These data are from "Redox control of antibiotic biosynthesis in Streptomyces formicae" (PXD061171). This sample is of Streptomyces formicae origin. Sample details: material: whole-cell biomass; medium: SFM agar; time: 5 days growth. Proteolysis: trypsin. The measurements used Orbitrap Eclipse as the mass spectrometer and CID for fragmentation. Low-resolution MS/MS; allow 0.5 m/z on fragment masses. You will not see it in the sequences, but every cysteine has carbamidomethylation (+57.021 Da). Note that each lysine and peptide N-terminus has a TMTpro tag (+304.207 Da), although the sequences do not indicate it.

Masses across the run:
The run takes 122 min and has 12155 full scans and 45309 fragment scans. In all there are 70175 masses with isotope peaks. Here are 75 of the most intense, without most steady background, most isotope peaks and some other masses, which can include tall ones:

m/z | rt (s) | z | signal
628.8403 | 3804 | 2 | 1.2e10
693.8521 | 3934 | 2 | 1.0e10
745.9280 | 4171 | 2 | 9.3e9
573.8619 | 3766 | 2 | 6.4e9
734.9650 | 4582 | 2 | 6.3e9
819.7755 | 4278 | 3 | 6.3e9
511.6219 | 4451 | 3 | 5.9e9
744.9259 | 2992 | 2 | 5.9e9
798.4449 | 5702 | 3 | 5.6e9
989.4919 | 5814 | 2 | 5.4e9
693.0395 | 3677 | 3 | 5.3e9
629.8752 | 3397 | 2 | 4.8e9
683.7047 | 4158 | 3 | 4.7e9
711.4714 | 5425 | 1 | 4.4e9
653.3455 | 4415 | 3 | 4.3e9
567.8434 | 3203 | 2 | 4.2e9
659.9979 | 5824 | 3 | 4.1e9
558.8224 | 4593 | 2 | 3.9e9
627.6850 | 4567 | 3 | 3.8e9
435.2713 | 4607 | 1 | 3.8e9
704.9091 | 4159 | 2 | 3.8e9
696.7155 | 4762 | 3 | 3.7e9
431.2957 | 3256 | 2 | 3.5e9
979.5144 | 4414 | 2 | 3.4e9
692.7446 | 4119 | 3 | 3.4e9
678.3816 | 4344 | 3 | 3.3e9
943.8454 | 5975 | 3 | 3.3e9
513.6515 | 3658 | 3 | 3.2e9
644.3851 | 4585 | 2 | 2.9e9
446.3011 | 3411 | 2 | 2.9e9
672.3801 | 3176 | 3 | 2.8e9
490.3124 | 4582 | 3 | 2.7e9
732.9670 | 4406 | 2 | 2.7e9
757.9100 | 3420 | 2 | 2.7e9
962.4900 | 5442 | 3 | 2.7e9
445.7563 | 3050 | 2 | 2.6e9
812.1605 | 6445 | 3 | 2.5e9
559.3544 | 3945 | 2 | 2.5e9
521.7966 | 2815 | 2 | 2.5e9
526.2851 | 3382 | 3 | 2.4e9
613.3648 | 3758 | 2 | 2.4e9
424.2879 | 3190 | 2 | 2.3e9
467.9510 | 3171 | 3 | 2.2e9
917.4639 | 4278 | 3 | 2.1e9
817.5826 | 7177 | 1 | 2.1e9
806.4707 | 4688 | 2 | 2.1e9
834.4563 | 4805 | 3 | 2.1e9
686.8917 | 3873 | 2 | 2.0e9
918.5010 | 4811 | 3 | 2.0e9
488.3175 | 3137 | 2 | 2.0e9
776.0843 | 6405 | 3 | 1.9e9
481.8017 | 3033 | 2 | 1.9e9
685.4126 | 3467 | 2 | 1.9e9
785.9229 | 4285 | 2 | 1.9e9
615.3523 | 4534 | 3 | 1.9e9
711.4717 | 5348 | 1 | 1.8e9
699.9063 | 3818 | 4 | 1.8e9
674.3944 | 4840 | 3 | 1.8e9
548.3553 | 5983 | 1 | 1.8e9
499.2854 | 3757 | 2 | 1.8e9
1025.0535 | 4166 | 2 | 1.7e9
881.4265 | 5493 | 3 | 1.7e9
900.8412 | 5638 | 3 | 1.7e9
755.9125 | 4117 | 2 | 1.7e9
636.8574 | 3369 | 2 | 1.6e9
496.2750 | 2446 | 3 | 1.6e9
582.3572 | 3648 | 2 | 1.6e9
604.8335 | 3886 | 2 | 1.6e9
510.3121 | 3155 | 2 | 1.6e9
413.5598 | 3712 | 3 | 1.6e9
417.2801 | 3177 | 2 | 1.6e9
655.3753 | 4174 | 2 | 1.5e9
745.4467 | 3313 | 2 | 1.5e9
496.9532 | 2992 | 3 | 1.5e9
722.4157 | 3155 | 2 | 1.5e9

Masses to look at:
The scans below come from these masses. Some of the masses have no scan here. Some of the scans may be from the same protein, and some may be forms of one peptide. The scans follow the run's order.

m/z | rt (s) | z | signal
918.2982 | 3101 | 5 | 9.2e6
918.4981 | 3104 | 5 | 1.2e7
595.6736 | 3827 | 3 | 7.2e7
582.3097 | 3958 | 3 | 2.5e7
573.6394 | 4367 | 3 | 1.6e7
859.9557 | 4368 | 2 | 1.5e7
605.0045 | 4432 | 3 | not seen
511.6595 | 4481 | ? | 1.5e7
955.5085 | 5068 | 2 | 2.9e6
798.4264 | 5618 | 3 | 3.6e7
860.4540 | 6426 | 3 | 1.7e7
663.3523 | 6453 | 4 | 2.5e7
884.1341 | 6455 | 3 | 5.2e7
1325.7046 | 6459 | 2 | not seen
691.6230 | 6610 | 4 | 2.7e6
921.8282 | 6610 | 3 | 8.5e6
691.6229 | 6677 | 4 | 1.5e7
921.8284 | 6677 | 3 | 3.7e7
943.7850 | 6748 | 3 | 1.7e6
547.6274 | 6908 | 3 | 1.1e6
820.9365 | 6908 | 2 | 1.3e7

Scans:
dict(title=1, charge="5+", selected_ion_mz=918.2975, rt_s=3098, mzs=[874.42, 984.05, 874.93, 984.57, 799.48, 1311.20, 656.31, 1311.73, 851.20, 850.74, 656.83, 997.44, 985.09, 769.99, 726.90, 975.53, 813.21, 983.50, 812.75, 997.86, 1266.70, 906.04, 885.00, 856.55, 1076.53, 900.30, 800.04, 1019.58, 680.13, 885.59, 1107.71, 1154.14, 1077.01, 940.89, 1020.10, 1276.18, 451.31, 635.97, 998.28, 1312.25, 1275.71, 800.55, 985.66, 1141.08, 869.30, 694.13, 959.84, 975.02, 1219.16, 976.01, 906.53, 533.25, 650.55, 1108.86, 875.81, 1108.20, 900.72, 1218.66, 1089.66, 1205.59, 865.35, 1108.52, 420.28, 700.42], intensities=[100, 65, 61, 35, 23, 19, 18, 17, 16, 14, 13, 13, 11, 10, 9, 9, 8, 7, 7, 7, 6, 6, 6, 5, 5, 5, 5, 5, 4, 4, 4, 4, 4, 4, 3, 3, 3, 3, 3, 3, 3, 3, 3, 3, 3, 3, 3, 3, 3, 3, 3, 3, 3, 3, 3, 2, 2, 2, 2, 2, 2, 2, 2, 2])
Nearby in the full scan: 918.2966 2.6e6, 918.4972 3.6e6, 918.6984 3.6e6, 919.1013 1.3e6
Top candidate: DKPGKDEGAPGNVEENAPTGNPTETGKNDK
Assignment confidence: 99%
Not ruled out: none
Source protein: Serine/threonine protein phosphatase PstP (KY5_4101c, A0A291QBN8)
Fragment annotation: 451.31 (y1), 799.48 (y9^2), 984.05 (y13^2), 1076.53 (y15^2), 1141.08 (y16^2), 1205.59 (y17^2), 420.28 (b1), 1218.66 (b15^2), 813.21 (b15^3), 1275.71 (b16^2), 851.20 (b16^3), 1311.20 (b17^2), 874.42 (b17^3)

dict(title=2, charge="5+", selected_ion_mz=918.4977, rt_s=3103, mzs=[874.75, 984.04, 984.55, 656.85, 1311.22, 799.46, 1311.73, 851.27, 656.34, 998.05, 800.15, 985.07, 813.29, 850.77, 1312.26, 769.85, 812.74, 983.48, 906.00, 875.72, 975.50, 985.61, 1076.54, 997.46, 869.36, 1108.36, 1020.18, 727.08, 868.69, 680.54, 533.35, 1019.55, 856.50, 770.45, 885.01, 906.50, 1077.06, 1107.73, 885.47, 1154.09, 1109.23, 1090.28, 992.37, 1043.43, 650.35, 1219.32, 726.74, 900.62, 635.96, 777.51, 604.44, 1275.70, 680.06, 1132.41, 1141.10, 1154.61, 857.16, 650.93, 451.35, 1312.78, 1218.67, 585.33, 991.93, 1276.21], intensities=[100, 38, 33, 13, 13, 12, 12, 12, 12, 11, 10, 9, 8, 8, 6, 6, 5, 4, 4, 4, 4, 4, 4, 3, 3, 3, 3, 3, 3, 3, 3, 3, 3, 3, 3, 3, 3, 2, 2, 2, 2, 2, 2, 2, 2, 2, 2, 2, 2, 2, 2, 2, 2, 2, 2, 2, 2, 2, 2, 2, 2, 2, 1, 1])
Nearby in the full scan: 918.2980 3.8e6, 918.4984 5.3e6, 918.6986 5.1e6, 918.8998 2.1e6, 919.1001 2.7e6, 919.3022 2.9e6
Top candidate: DKPGKDEGAPGNVEENAPTGNPTETGKNDK picked at isotope +1
Assignment confidence: 95%
Not ruled out: none
Source protein: Serine/threonine protein phosphatase PstP (KY5_4101c, A0A291QBN8)
Fragment annotation: 680.54 (y3), 799.46 (y9^2), 856.50 (y10^2), 885.01 (y11^2), 984.04 (y13^2), 1019.55 (y14^2), 1076.54 (y15^2), 906.00 (b9^2), 1154.09 (b14^2), 851.27 (b16^3), 1311.22 (b17^2), 874.75 (b17^3)

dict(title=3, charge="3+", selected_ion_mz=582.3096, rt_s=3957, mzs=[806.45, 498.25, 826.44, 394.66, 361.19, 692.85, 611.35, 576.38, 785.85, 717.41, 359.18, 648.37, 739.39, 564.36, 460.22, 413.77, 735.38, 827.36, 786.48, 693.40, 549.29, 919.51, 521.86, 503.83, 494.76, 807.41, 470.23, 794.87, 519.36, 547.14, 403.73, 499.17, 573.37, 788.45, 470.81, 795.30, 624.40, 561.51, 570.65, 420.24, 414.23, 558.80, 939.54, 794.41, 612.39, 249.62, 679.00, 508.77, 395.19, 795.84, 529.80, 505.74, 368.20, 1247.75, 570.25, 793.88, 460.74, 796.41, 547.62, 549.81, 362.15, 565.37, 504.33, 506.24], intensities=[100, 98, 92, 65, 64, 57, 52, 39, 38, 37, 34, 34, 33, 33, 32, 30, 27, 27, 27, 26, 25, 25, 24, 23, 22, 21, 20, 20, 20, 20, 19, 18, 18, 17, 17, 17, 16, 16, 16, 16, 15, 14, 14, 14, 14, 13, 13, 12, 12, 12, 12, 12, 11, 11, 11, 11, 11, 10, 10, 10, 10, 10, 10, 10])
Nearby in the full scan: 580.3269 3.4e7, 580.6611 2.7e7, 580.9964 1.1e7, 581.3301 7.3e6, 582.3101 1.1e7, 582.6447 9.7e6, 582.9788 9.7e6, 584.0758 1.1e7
Top candidate: DVESALSQLHGER
Assignment confidence: 99%
Not ruled out: none
Source protein: Transcriptional regulator, MerR family (KY5_1110c, A0A291Q3N3)
Fragment annotation: 361.19 (y3), 498.25 (y4), 249.62 (y4^2), 611.35 (y5), 739.39 (y6), 826.44 (y7), 413.77 (y7^2), 939.54 (y8), 470.23 (y8^2), 505.74 (y9^2), 549.29 (y10^2), 420.24 (b1), 519.36 (b2), 648.37 (b3), 735.38 (b4), 806.45 (b5), 919.51 (b6), 460.22 (b6^2), 503.83 (b7^2), 1247.75 (b9), 624.40 (b9^2), 692.85 (b10^2), 785.85 (b12^2), 717.41 (b4-H2O), 788.45 (b5-H2O), 494.76 (b7-H2O^2), 558.80 (b8-H2O^2), 576.38 (parent-H2O^3), 362.15 (y3+i), 499.17 (y4+i), 612.39 (y5+i), 807.41 (b5+i), 827.36 (y7+i)

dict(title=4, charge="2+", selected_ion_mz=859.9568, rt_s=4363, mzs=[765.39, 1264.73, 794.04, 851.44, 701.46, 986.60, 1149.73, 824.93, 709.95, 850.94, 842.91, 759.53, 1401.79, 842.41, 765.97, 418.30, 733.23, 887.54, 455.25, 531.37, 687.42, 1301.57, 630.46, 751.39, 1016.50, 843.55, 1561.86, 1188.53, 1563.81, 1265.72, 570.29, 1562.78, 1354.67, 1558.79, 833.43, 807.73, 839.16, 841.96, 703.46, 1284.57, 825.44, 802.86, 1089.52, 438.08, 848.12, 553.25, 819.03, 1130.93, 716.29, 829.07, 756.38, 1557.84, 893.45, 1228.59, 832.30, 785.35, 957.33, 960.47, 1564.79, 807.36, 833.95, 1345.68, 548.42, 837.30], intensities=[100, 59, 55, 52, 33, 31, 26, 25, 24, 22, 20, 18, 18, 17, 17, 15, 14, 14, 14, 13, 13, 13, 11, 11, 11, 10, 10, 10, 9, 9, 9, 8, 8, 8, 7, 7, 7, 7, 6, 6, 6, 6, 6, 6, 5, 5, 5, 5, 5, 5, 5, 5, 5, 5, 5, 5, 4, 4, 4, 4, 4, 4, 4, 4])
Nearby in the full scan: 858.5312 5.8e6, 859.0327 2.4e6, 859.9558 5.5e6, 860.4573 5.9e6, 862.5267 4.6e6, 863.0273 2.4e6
Top candidate: LIVEQVYDHQGN
Assignment confidence: 99%
Not ruled out: none
Source protein: Superoxide dismutase (KY5_2762, A0A291Q7L3)
Fragment annotation: 455.25 (y4), 570.29 (y5), 733.23 (y6), 832.30 (y7), 960.47 (y8), 1089.52 (y9), 1188.53 (y10), 1301.57 (y11), 418.30 (b1), 531.37 (b2), 630.46 (b3), 759.53 (b4), 887.54 (b5), 986.60 (b6), 1149.73 (b7), 1264.73 (b8), 1401.79 (b9), 701.46 (b9^2), 765.39 (b10^2), 794.04 (b11^2), 438.08 (y4-NH3), 553.25 (y5-NH3), 716.29 (y6-NH3), 1284.57 (y11-NH3), 1558.79 (a11), 851.44 (parent-H2O^2), 1265.72 (b8+i)

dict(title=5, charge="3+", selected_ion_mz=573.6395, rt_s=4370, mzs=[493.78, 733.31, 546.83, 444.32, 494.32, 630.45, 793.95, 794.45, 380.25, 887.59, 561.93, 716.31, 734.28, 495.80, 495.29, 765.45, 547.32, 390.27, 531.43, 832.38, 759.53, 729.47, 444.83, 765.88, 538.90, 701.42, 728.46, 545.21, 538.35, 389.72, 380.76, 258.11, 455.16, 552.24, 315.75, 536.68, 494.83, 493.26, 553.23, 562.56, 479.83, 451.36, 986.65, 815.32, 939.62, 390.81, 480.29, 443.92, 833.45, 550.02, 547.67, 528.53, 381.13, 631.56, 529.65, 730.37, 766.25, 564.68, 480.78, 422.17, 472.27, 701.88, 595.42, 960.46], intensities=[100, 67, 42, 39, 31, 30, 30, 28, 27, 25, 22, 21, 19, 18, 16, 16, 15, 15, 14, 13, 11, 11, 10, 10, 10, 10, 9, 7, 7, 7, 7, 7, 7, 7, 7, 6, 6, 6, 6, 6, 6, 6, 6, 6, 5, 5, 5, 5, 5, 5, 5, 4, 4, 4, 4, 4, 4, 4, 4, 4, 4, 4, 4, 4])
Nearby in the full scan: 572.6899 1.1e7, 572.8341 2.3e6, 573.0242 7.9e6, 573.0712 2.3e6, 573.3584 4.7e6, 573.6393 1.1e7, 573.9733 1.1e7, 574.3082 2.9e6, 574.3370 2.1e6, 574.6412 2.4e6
The same neutral mass as scan 4, in a different charge state and at about the same time. Recurring here: that scan's b6, b9^2, b10^2, b11^2, y4, y6, y7 and y8.
Top candidate: LIVEQVYDHQGN
Assignment confidence: 99%
Not ruled out: none
Source protein: Superoxide dismutase (KY5_2762, A0A291Q7L3)
Fragment annotation: 455.16 (y4), 733.31 (y6), 832.38 (y7), 960.46 (y8), 545.21 (y9^2), 531.43 (b2), 630.45 (b3), 759.53 (b4), 380.25 (b4^2), 887.59 (b5), 444.32 (b5^2), 986.65 (b6), 493.78 (b6^2), 701.42 (b9^2), 765.45 (b10^2), 793.95 (b11^2), 552.24 (y5-H2O), 716.31 (y6-NH3), 815.32 (y7-NH3), 390.27 (a1), 631.56 (b3+i), 734.28 (y6+i), 833.45 (y7+i)

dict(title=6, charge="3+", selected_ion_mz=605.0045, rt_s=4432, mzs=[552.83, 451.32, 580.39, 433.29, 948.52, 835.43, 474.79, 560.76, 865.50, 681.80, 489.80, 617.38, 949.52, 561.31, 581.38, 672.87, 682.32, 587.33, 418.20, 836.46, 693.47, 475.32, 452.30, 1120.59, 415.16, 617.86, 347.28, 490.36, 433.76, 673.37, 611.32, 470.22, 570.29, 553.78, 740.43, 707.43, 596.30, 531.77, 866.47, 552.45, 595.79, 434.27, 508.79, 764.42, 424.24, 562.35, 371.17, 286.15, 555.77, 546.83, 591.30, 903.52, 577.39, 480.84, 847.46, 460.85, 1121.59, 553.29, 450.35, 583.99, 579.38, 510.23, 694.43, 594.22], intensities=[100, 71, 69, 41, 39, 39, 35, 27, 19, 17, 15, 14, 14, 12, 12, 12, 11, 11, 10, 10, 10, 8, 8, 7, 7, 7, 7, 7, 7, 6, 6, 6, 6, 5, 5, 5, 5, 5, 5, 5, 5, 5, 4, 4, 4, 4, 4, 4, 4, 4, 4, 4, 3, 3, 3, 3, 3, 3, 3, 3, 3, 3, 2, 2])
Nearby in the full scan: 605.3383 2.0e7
Top candidate: ESWGAIN(+0.98)GLEK
Assignment confidence: 90%
Not ruled out: none
Source protein: Superoxide dismutase (KY5_2762, A0A291Q7L3)
Fragment annotation: 451.32 (y1), 580.39 (y2), 693.47 (y3), 347.28 (y3^2), 865.50 (y5), 489.80 (y6^2), 707.43 (b3), 764.42 (b4), 835.43 (b5), 418.20 (b5^2), 948.52 (b6), 474.79 (b6^2), 1120.59 (b8), 560.76 (b8^2), 617.38 (b9^2), 682.32 (b10^2), 847.46 (y5-H2O), 672.87 (b10-H2O^2), 433.29 (y5^2 or y1-H2O), 452.30 (y1+i), 581.38 (y2+i), 694.43 (y3+i), 836.46 (b5+i), 866.47 (y5+i), 949.52 (b6+i), 1121.59 (b8+i)

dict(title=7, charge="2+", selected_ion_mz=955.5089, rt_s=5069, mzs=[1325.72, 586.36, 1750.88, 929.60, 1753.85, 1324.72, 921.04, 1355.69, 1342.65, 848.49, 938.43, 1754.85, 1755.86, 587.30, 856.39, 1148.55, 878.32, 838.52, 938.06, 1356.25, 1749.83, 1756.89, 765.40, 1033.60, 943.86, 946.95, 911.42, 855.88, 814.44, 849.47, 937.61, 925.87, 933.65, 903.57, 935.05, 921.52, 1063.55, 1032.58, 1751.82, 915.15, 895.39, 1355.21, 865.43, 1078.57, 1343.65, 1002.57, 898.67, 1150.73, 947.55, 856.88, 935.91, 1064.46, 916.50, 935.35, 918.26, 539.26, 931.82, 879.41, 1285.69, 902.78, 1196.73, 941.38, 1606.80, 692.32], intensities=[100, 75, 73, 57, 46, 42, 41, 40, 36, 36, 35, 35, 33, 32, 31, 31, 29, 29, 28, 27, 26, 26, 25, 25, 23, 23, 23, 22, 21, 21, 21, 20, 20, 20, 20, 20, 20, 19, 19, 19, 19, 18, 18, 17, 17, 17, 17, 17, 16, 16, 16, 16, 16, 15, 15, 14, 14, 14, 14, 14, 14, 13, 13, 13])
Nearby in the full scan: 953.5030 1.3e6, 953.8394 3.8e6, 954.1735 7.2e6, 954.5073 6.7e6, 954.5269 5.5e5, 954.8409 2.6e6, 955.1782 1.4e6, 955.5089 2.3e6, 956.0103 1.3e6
Top candidate: GSGWGVLAYEPLSNR
Assignment confidence: 30%
Not ruled out: none
Source protein: Superoxide dismutase (KY5_2762, A0A291Q7L3), if the peptide is right
Fragment annotation: 586.36 (y5), 878.32 (y7), 692.32 (b4), 848.49 (b6), 1032.58 (b8), 1324.72 (b10), 587.30 (y5+i), 849.47 (b6+i), 879.41 (y7+i)

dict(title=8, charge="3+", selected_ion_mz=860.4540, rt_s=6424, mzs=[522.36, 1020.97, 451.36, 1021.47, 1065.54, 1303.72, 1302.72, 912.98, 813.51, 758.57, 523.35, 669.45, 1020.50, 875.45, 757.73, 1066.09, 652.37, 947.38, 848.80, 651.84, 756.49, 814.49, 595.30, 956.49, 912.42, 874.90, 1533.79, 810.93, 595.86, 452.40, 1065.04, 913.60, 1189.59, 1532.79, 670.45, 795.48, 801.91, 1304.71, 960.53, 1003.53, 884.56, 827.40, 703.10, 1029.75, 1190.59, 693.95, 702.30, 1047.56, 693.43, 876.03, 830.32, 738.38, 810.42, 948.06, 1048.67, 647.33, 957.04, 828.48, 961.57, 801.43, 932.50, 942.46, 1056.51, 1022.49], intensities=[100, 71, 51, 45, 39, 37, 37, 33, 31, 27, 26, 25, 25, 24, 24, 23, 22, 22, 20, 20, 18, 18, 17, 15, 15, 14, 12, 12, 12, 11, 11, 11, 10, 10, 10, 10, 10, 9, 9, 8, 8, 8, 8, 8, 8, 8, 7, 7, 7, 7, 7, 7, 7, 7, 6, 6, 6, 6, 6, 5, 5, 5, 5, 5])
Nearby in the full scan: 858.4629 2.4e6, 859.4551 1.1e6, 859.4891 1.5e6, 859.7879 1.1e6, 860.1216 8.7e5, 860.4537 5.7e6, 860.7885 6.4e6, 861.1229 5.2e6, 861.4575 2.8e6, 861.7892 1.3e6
Top candidate: ADGVGDLADAITESFGSFAK
Assignment confidence: 99%
Not ruled out: none
Source protein: Superoxide dismutase (KY5_2762, A0A291Q7L3)
Fragment annotation: 451.36 (y1), 522.36 (y2), 669.45 (y3), 756.49 (y4), 813.51 (y5), 960.53 (y6), 1047.56 (y7), 647.33 (b4), 932.50 (b7), 1003.53 (b8), 1189.59 (b10), 595.30 (b10^2), 1302.72 (b11), 651.84 (b11^2), 702.30 (b12^2), 1532.79 (b13), 810.42 (b14^2), 912.42 (b16^2), 1029.75 (b18^2), 1065.04 (b19^2), 738.38 (y4-H2O), 795.48 (y5-H2O), 942.46 (y6-H2O), 693.43 (b12-H2O^2), 1020.50 (b18-H2O^2), 452.40 (y1+i), 523.35 (y2+i), 670.45 (y3+i), 814.49 (y5+i), 961.57 (y6+i), 1048.67 (y7+i), 1190.59 (b10+i), 1303.72 (b11+i)

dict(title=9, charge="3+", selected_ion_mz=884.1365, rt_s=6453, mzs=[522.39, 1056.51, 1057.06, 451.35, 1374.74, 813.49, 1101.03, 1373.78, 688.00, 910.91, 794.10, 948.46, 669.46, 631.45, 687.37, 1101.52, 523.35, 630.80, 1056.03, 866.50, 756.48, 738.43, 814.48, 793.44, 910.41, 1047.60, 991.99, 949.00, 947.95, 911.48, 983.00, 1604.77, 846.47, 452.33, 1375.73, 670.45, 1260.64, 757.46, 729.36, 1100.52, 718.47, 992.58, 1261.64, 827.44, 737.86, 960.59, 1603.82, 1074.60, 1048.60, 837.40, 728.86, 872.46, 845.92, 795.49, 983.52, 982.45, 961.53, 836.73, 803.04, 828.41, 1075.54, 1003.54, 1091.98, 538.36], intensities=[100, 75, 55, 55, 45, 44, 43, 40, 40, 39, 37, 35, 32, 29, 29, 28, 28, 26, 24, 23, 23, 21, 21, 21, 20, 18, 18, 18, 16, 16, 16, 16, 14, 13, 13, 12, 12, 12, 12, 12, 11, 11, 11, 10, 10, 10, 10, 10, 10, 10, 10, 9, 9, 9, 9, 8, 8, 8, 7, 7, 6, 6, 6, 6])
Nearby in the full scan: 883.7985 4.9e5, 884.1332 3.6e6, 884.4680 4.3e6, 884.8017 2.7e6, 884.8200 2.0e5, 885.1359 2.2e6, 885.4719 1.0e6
Compared with scan 8, the neutral mass is about 71.05 Da heavier. Recurring here: that scan's y1, y2, y3, y4, y5, y6 and y7. Moved by the same mass, divided by the ion's charge: scan 8's b4 to 718.47 (b5 here), b7 to 1003.54 (b8 here), b8 to 1074.60 (b9 here), b10 to 1260.64 (b11 here), b10^2 to 630.80 (b11^2 here).
Top candidate: AADGVGDLADAITESFGSFAK
Assignment confidence: 99%
Not ruled out: none
Source protein: Superoxide dismutase (KY5_2762, A0A291Q7L3)
Fragment annotation: 451.35 (y1), 522.39 (y2), 669.46 (y3), 756.48 (y4), 813.49 (y5), 960.59 (y6), 1047.60 (y7), 718.47 (b5), 1003.54 (b8), 1074.60 (b9), 1260.64 (b11), 630.80 (b11^2), 1373.78 (b12), 737.86 (b13^2), 1603.82 (b14), 845.92 (b15^2), 948.46 (b17^2), 1101.03 (b20^2), 795.49 (y5-H2O), 728.86 (b13-H2O^2), 793.44 (b14-H2O^2), 1056.03 (b19-H2O^2), 452.33 (y1+i), 523.35 (y2+i), 670.45 (y3+i), 814.48 (y5+i), 1048.60 (y7+i), 1075.54 (b9+i), 1261.64 (b11+i)

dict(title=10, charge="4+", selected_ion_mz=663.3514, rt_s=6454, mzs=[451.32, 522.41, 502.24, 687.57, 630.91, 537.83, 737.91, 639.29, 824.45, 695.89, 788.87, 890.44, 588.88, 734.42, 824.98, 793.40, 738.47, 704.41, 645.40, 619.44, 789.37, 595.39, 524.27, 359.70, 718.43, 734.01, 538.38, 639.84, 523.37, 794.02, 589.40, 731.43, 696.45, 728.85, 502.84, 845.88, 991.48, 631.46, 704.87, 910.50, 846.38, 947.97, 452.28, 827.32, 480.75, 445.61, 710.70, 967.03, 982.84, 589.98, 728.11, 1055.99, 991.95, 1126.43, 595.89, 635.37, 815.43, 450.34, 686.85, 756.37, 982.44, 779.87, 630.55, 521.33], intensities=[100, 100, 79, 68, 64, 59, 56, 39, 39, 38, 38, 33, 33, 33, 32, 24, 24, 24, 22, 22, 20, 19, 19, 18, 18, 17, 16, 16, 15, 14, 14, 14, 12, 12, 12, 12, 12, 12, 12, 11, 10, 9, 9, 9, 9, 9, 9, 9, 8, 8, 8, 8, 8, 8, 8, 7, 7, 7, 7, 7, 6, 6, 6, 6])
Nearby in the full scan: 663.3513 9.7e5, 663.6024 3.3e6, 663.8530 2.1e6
The same neutral mass as scan 9, at another charge and at about the same time. Shared peaks include scan 9's b5, b11^2, b13^2, b15^2, b17^2, y1, y2 and y4.
Top candidate: AADGVGDLADAITESFGSFAK
Assignment confidence: 99%
Not ruled out: none
Source protein: Superoxide dismutase (KY5_2762, A0A291Q7L3)
Fragment annotation: 451.32 (y1), 522.41 (y2), 756.37 (y4), 524.27 (y7^2), 588.88 (y8^2), 695.89 (y10^2), 731.43 (y11^2), 788.87 (y12^2), 824.45 (y13^2), 967.03 (y16^2), 619.44 (b4), 718.43 (b5), 890.44 (b7), 595.39 (b10^2), 630.91 (b11^2), 687.57 (b12^2), 737.91 (b13^2), 845.88 (b15^2), 947.97 (b17^2), 991.48 (b18^2), 686.85 (y10-H2O^2), 779.87 (y12-H2O^2), 815.43 (y13-H2O^2), 793.40 (b14-H2O^2), 910.50 (b16-H2O^2), 982.44 (b18-H2O^2), 1055.99 (b19-H2O^2), 452.28 (y1+i), 523.37 (y2+i)

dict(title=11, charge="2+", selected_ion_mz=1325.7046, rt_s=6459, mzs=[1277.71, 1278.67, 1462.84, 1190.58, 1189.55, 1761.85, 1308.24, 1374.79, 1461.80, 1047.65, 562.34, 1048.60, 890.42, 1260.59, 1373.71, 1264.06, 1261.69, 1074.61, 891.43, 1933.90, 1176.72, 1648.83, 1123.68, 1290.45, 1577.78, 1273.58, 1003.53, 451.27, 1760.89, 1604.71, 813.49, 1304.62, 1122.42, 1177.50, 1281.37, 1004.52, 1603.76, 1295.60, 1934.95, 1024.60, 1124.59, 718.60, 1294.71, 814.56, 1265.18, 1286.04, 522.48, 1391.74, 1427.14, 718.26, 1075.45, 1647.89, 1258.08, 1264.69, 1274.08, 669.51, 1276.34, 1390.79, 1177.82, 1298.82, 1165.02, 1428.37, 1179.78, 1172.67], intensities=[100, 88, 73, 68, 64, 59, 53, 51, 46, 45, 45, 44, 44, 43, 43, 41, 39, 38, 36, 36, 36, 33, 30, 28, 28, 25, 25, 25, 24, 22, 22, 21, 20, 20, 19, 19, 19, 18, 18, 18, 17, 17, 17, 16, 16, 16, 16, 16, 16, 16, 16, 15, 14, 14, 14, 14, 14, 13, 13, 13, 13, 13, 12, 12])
The same neutral mass as scan 9, at another charge and at about the same time. Recurring here: that scan's b11, b12, b14, y1, y2, y3, y5 and y7.
Top candidate: AADGVGDLADAITESFGSFAK
Assignment confidence: 90%
Not ruled out: none
Source protein: Superoxide dismutase (KY5_2762, A0A291Q7L3)
Fragment annotation: 451.27 (y1), 522.48 (y2), 669.51 (y3), 813.49 (y5), 1047.65 (y7), 1176.72 (y8), 1277.71 (y9), 1390.79 (y10), 1461.80 (y11), 1647.89 (y13), 1760.89 (y14), 562.34 (b3), 718.60 (b5), 890.42 (b7), 1003.53 (b8), 1074.61 (b9), 1189.55 (b10), 1260.59 (b11), 1373.71 (b12), 1603.76 (b14), 1004.52 (b8+i), 1075.45 (b9+i), 1261.69 (b11+i), 1278.67 (y9+i), 1604.71 (b14+i)

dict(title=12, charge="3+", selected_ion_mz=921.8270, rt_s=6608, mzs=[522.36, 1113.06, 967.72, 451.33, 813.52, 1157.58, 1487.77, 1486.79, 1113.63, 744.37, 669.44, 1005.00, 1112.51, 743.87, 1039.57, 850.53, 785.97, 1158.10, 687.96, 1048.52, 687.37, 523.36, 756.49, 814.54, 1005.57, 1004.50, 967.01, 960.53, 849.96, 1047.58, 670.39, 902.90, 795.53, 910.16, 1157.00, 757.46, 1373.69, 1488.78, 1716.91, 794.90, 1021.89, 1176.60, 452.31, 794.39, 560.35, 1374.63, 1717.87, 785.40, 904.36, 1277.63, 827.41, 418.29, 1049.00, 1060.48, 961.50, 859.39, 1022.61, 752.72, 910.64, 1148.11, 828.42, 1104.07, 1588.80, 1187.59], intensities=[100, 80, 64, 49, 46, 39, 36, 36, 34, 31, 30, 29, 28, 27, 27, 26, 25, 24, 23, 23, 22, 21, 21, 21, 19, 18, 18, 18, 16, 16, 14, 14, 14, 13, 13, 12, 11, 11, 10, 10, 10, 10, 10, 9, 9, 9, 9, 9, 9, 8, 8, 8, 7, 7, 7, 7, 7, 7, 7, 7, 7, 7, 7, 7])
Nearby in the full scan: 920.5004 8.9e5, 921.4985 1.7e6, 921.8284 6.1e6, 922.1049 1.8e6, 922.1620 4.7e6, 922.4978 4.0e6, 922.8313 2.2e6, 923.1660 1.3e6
Compared with scan 11, this peptide measures about 113.06 Da heavier. Shared peaks include scan 11's y1, y2, y3, y5, y7, y8 and y9. Moved by the same mass: that scan's b9 to 1187.59 (b10 here), b11 to 1373.69 (b12 here), b12 to 1486.79 (b13 here), b14 to 1716.91 (b15 here).
Top candidate: LAADGVGDLADAITESFGSFAK
Assignment confidence: 99%
Not ruled out: none
Source protein: Superoxide dismutase (KY5_2762, A0A291Q7L3)
Fragment annotation: 451.33 (y1), 522.36 (y2), 669.44 (y3), 756.49 (y4), 813.52 (y5), 960.53 (y6), 1047.58 (y7), 1176.60 (y8), 1277.63 (y9), 418.29 (b1), 560.35 (b3), 1187.59 (b10), 1373.69 (b12), 687.37 (b12^2), 1486.79 (b13), 744.37 (b13^2), 794.90 (b14^2), 1716.91 (b15), 859.39 (b15^2), 902.90 (b16^2), 1005.00 (b18^2), 1048.52 (b19^2), 1157.58 (b21^2), 795.53 (y5-H2O), 785.40 (b14-H2O^2), 849.96 (b15-H2O^2), 1112.51 (b20-H2O^2), 1148.11 (b21-H2O^2), 967.01 (y16^2 or b17-H2O^2), 452.31 (y1+i), 523.36 (y2+i), 670.39 (y3+i), 757.46 (y4+i), 814.54 (y5+i), 961.50 (y6+i), 1374.63 (b12+i), 1487.77 (b13+i), 1717.87 (b15+i)

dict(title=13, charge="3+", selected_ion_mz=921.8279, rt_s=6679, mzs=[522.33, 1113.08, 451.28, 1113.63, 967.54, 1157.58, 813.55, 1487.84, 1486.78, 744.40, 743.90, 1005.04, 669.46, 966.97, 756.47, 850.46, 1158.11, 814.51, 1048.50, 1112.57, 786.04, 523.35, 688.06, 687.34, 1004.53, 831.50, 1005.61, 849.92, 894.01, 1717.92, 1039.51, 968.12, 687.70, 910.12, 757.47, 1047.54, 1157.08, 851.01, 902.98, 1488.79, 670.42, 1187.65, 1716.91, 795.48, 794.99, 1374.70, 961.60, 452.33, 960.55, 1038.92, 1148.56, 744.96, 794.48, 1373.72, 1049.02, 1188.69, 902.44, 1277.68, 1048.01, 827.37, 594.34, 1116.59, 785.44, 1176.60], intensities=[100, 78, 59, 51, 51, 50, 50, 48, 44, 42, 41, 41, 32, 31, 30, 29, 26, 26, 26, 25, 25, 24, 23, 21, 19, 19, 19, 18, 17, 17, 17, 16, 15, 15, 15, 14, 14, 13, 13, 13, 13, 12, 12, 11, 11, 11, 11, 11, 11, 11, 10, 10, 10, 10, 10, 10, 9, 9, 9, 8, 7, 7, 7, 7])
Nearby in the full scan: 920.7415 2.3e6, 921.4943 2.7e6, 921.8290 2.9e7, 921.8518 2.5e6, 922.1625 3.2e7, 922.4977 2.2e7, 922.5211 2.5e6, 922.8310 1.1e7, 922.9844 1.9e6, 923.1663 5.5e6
The same precursor as scan 12. Recurring here: scan 12's y2, y3, y4, y5, y6, y7, y8 and y9.
Top candidate: LAADGVGDLADAITESFGSFAK
Assignment confidence: 99%
Not ruled out: none
Source protein: Superoxide dismutase (KY5_2762, A0A291Q7L3)
Fragment annotation: 451.28 (y1), 522.33 (y2), 669.46 (y3), 756.47 (y4), 813.55 (y5), 960.55 (y6), 1047.54 (y7), 1176.60 (y8), 1277.68 (y9), 966.97 (y16^2), 831.50 (b6), 1116.59 (b9), 1187.65 (b10), 594.34 (b10^2), 1373.72 (b12), 687.34 (b12^2), 1486.78 (b13), 744.40 (b13^2), 794.48 (b14^2), 1716.91 (b15), 902.44 (b16^2), 1004.53 (b18^2), 1048.50 (b19^2), 1157.08 (b21^2), 795.48 (y5-H2O), 785.44 (b14-H2O^2), 849.92 (b15-H2O^2), 1112.57 (b20-H2O^2), 452.33 (y1+i), 523.35 (y2+i), 670.42 (y3+i), 757.47 (y4+i), 814.51 (y5+i), 1188.69 (b10+i), 1487.84 (b13+i)

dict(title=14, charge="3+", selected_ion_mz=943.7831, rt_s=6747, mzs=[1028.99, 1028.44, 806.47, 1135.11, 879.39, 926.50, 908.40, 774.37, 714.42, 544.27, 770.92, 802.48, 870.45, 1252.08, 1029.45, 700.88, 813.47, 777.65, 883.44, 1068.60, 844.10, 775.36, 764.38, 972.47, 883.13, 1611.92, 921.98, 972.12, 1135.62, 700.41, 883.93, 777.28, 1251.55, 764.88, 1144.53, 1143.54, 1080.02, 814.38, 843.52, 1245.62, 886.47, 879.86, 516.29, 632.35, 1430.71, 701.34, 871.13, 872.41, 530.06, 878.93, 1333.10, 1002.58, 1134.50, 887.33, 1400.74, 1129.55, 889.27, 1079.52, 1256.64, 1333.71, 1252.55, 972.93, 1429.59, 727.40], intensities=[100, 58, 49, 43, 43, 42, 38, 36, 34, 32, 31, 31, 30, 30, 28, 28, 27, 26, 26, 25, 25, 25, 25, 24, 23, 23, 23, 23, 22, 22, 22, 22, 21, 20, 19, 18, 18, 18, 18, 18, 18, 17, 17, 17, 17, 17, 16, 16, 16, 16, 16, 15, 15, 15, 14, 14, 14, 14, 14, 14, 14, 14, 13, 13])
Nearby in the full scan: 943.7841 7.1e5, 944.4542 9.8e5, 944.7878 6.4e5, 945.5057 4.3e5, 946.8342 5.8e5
Top candidate: DGGGGEPLAADGVGDLADAITESFGSF
Assignment confidence: 90%
Not ruled out: none
Source protein: Superoxide dismutase (KY5_2762, A0A291Q7L3)
Fragment annotation: 544.27 (y5), 774.37 (y7), 1144.53 (y11), 1429.59 (y14), 777.28 (b6), 1129.55 (b10), 1400.74 (b13), 700.88 (b13^2), 843.52 (b16^2), 879.39 (b17^2), 972.12 (b19^2), 1028.99 (b20^2), 1079.52 (b21^2), 1143.54 (b22^2), 1333.10 (b26^2), 516.29 (b3-H2O)

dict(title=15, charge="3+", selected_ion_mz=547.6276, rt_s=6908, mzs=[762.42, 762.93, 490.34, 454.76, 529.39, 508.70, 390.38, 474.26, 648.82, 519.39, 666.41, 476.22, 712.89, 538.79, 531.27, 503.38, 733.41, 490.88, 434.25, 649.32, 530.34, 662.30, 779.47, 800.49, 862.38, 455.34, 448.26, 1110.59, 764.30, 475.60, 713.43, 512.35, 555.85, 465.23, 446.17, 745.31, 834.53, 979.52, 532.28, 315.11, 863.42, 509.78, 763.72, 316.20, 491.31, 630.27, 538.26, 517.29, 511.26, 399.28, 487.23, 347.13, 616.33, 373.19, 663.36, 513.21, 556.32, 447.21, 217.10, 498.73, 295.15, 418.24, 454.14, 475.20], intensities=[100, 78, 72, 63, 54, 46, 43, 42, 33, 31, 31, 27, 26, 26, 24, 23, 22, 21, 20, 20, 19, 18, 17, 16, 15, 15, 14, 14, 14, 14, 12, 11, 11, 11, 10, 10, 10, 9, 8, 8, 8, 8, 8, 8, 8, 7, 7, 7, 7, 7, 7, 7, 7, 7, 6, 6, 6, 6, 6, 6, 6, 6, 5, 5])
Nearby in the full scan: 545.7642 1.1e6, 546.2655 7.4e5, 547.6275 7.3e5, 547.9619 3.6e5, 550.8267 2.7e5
Top candidate: VDFIEAMWQVV
Assignment confidence: 90%
Not ruled out: none
Source protein: Superoxide dismutase (KY5_2762, A0A291Q7L3)
Fragment annotation: 217.10 (y2), 531.27 (y4), 662.30 (y5), 733.41 (y6), 862.38 (y7), 519.39 (b2), 666.41 (b3), 779.47 (b4), 390.38 (b4^2), 454.76 (b5^2), 979.52 (b6), 490.34 (b6^2), 1110.59 (b7), 555.85 (b7^2), 648.82 (b8^2), 712.89 (b9^2), 762.42 (b10^2), 532.28 (y4+i), 663.36 (y5+i), 863.42 (y7+i)

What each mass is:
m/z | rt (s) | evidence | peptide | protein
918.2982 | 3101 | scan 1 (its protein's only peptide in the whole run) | DKPGKDEGAPGNVEENAPTGNPTETGKNDK | Serine/threonine protein phosphatase PstP (A0A291QBN8) (rests on one peptide)
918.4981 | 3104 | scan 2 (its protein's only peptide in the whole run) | DKPGKDEGAPGNVEENAPTGNPTETGKNDK picked at isotope +1 | Serine/threonine protein phosphatase PstP (A0A291QBN8) (rests on one peptide)
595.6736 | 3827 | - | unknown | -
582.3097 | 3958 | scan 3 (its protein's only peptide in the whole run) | DVESALSQLHGER | Transcriptional regulator, MerR family (A0A291Q3N3) (rests on one peptide)
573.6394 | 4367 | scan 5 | LIVEQVYDHQGN | Superoxide dismutase (A0A291Q7L3)
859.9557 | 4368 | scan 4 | LIVEQVYDHQGN | Superoxide dismutase (A0A291Q7L3)
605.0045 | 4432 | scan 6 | ESWGAIN(+0.98)GLEK | Superoxide dismutase (A0A291Q7L3)
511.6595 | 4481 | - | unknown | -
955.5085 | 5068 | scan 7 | GSGWGVLAYEPLSNR (only a guess) | Superoxide dismutase (A0A291Q7L3), if the peptide is right
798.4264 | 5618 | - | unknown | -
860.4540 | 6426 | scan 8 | ADGVGDLADAITESFGSFAK | Superoxide dismutase (A0A291Q7L3)
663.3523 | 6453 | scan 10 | AADGVGDLADAITESFGSFAK | Superoxide dismutase (A0A291Q7L3)
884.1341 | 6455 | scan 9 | AADGVGDLADAITESFGSFAK | Superoxide dismutase (A0A291Q7L3)
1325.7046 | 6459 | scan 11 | AADGVGDLADAITESFGSFAK | Superoxide dismutase (A0A291Q7L3)
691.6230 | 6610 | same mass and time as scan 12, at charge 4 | LAADGVGDLADAITESFGSFAK | Superoxide dismutase (A0A291Q7L3)
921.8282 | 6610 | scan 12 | LAADGVGDLADAITESFGSFAK | Superoxide dismutase (A0A291Q7L3)
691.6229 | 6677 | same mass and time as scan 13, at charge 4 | LAADGVGDLADAITESFGSFAK | Superoxide dismutase (A0A291Q7L3)
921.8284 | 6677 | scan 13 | LAADGVGDLADAITESFGSFAK | Superoxide dismutase (A0A291Q7L3)
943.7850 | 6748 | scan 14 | DGGGGEPLAADGVGDLADAITESFGSF | Superoxide dismutase (A0A291Q7L3)
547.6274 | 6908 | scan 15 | VDFIEAMWQVV | Superoxide dismutase (A0A291Q7L3)
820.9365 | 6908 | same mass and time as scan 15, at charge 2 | VDFIEAMWQVV | Superoxide dismutase (A0A291Q7L3)

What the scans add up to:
- Scans 4, 5, 6, 8, 9, 10, 11, 12, 13, 14 and 15: 7 peptides of Superoxide dismutase (KY5_2762, A0A291Q7L3). These scans cover residues 54-64, 88-116, 145-156 and 183-193 of its 216 residues. Scan 7 may belong here too.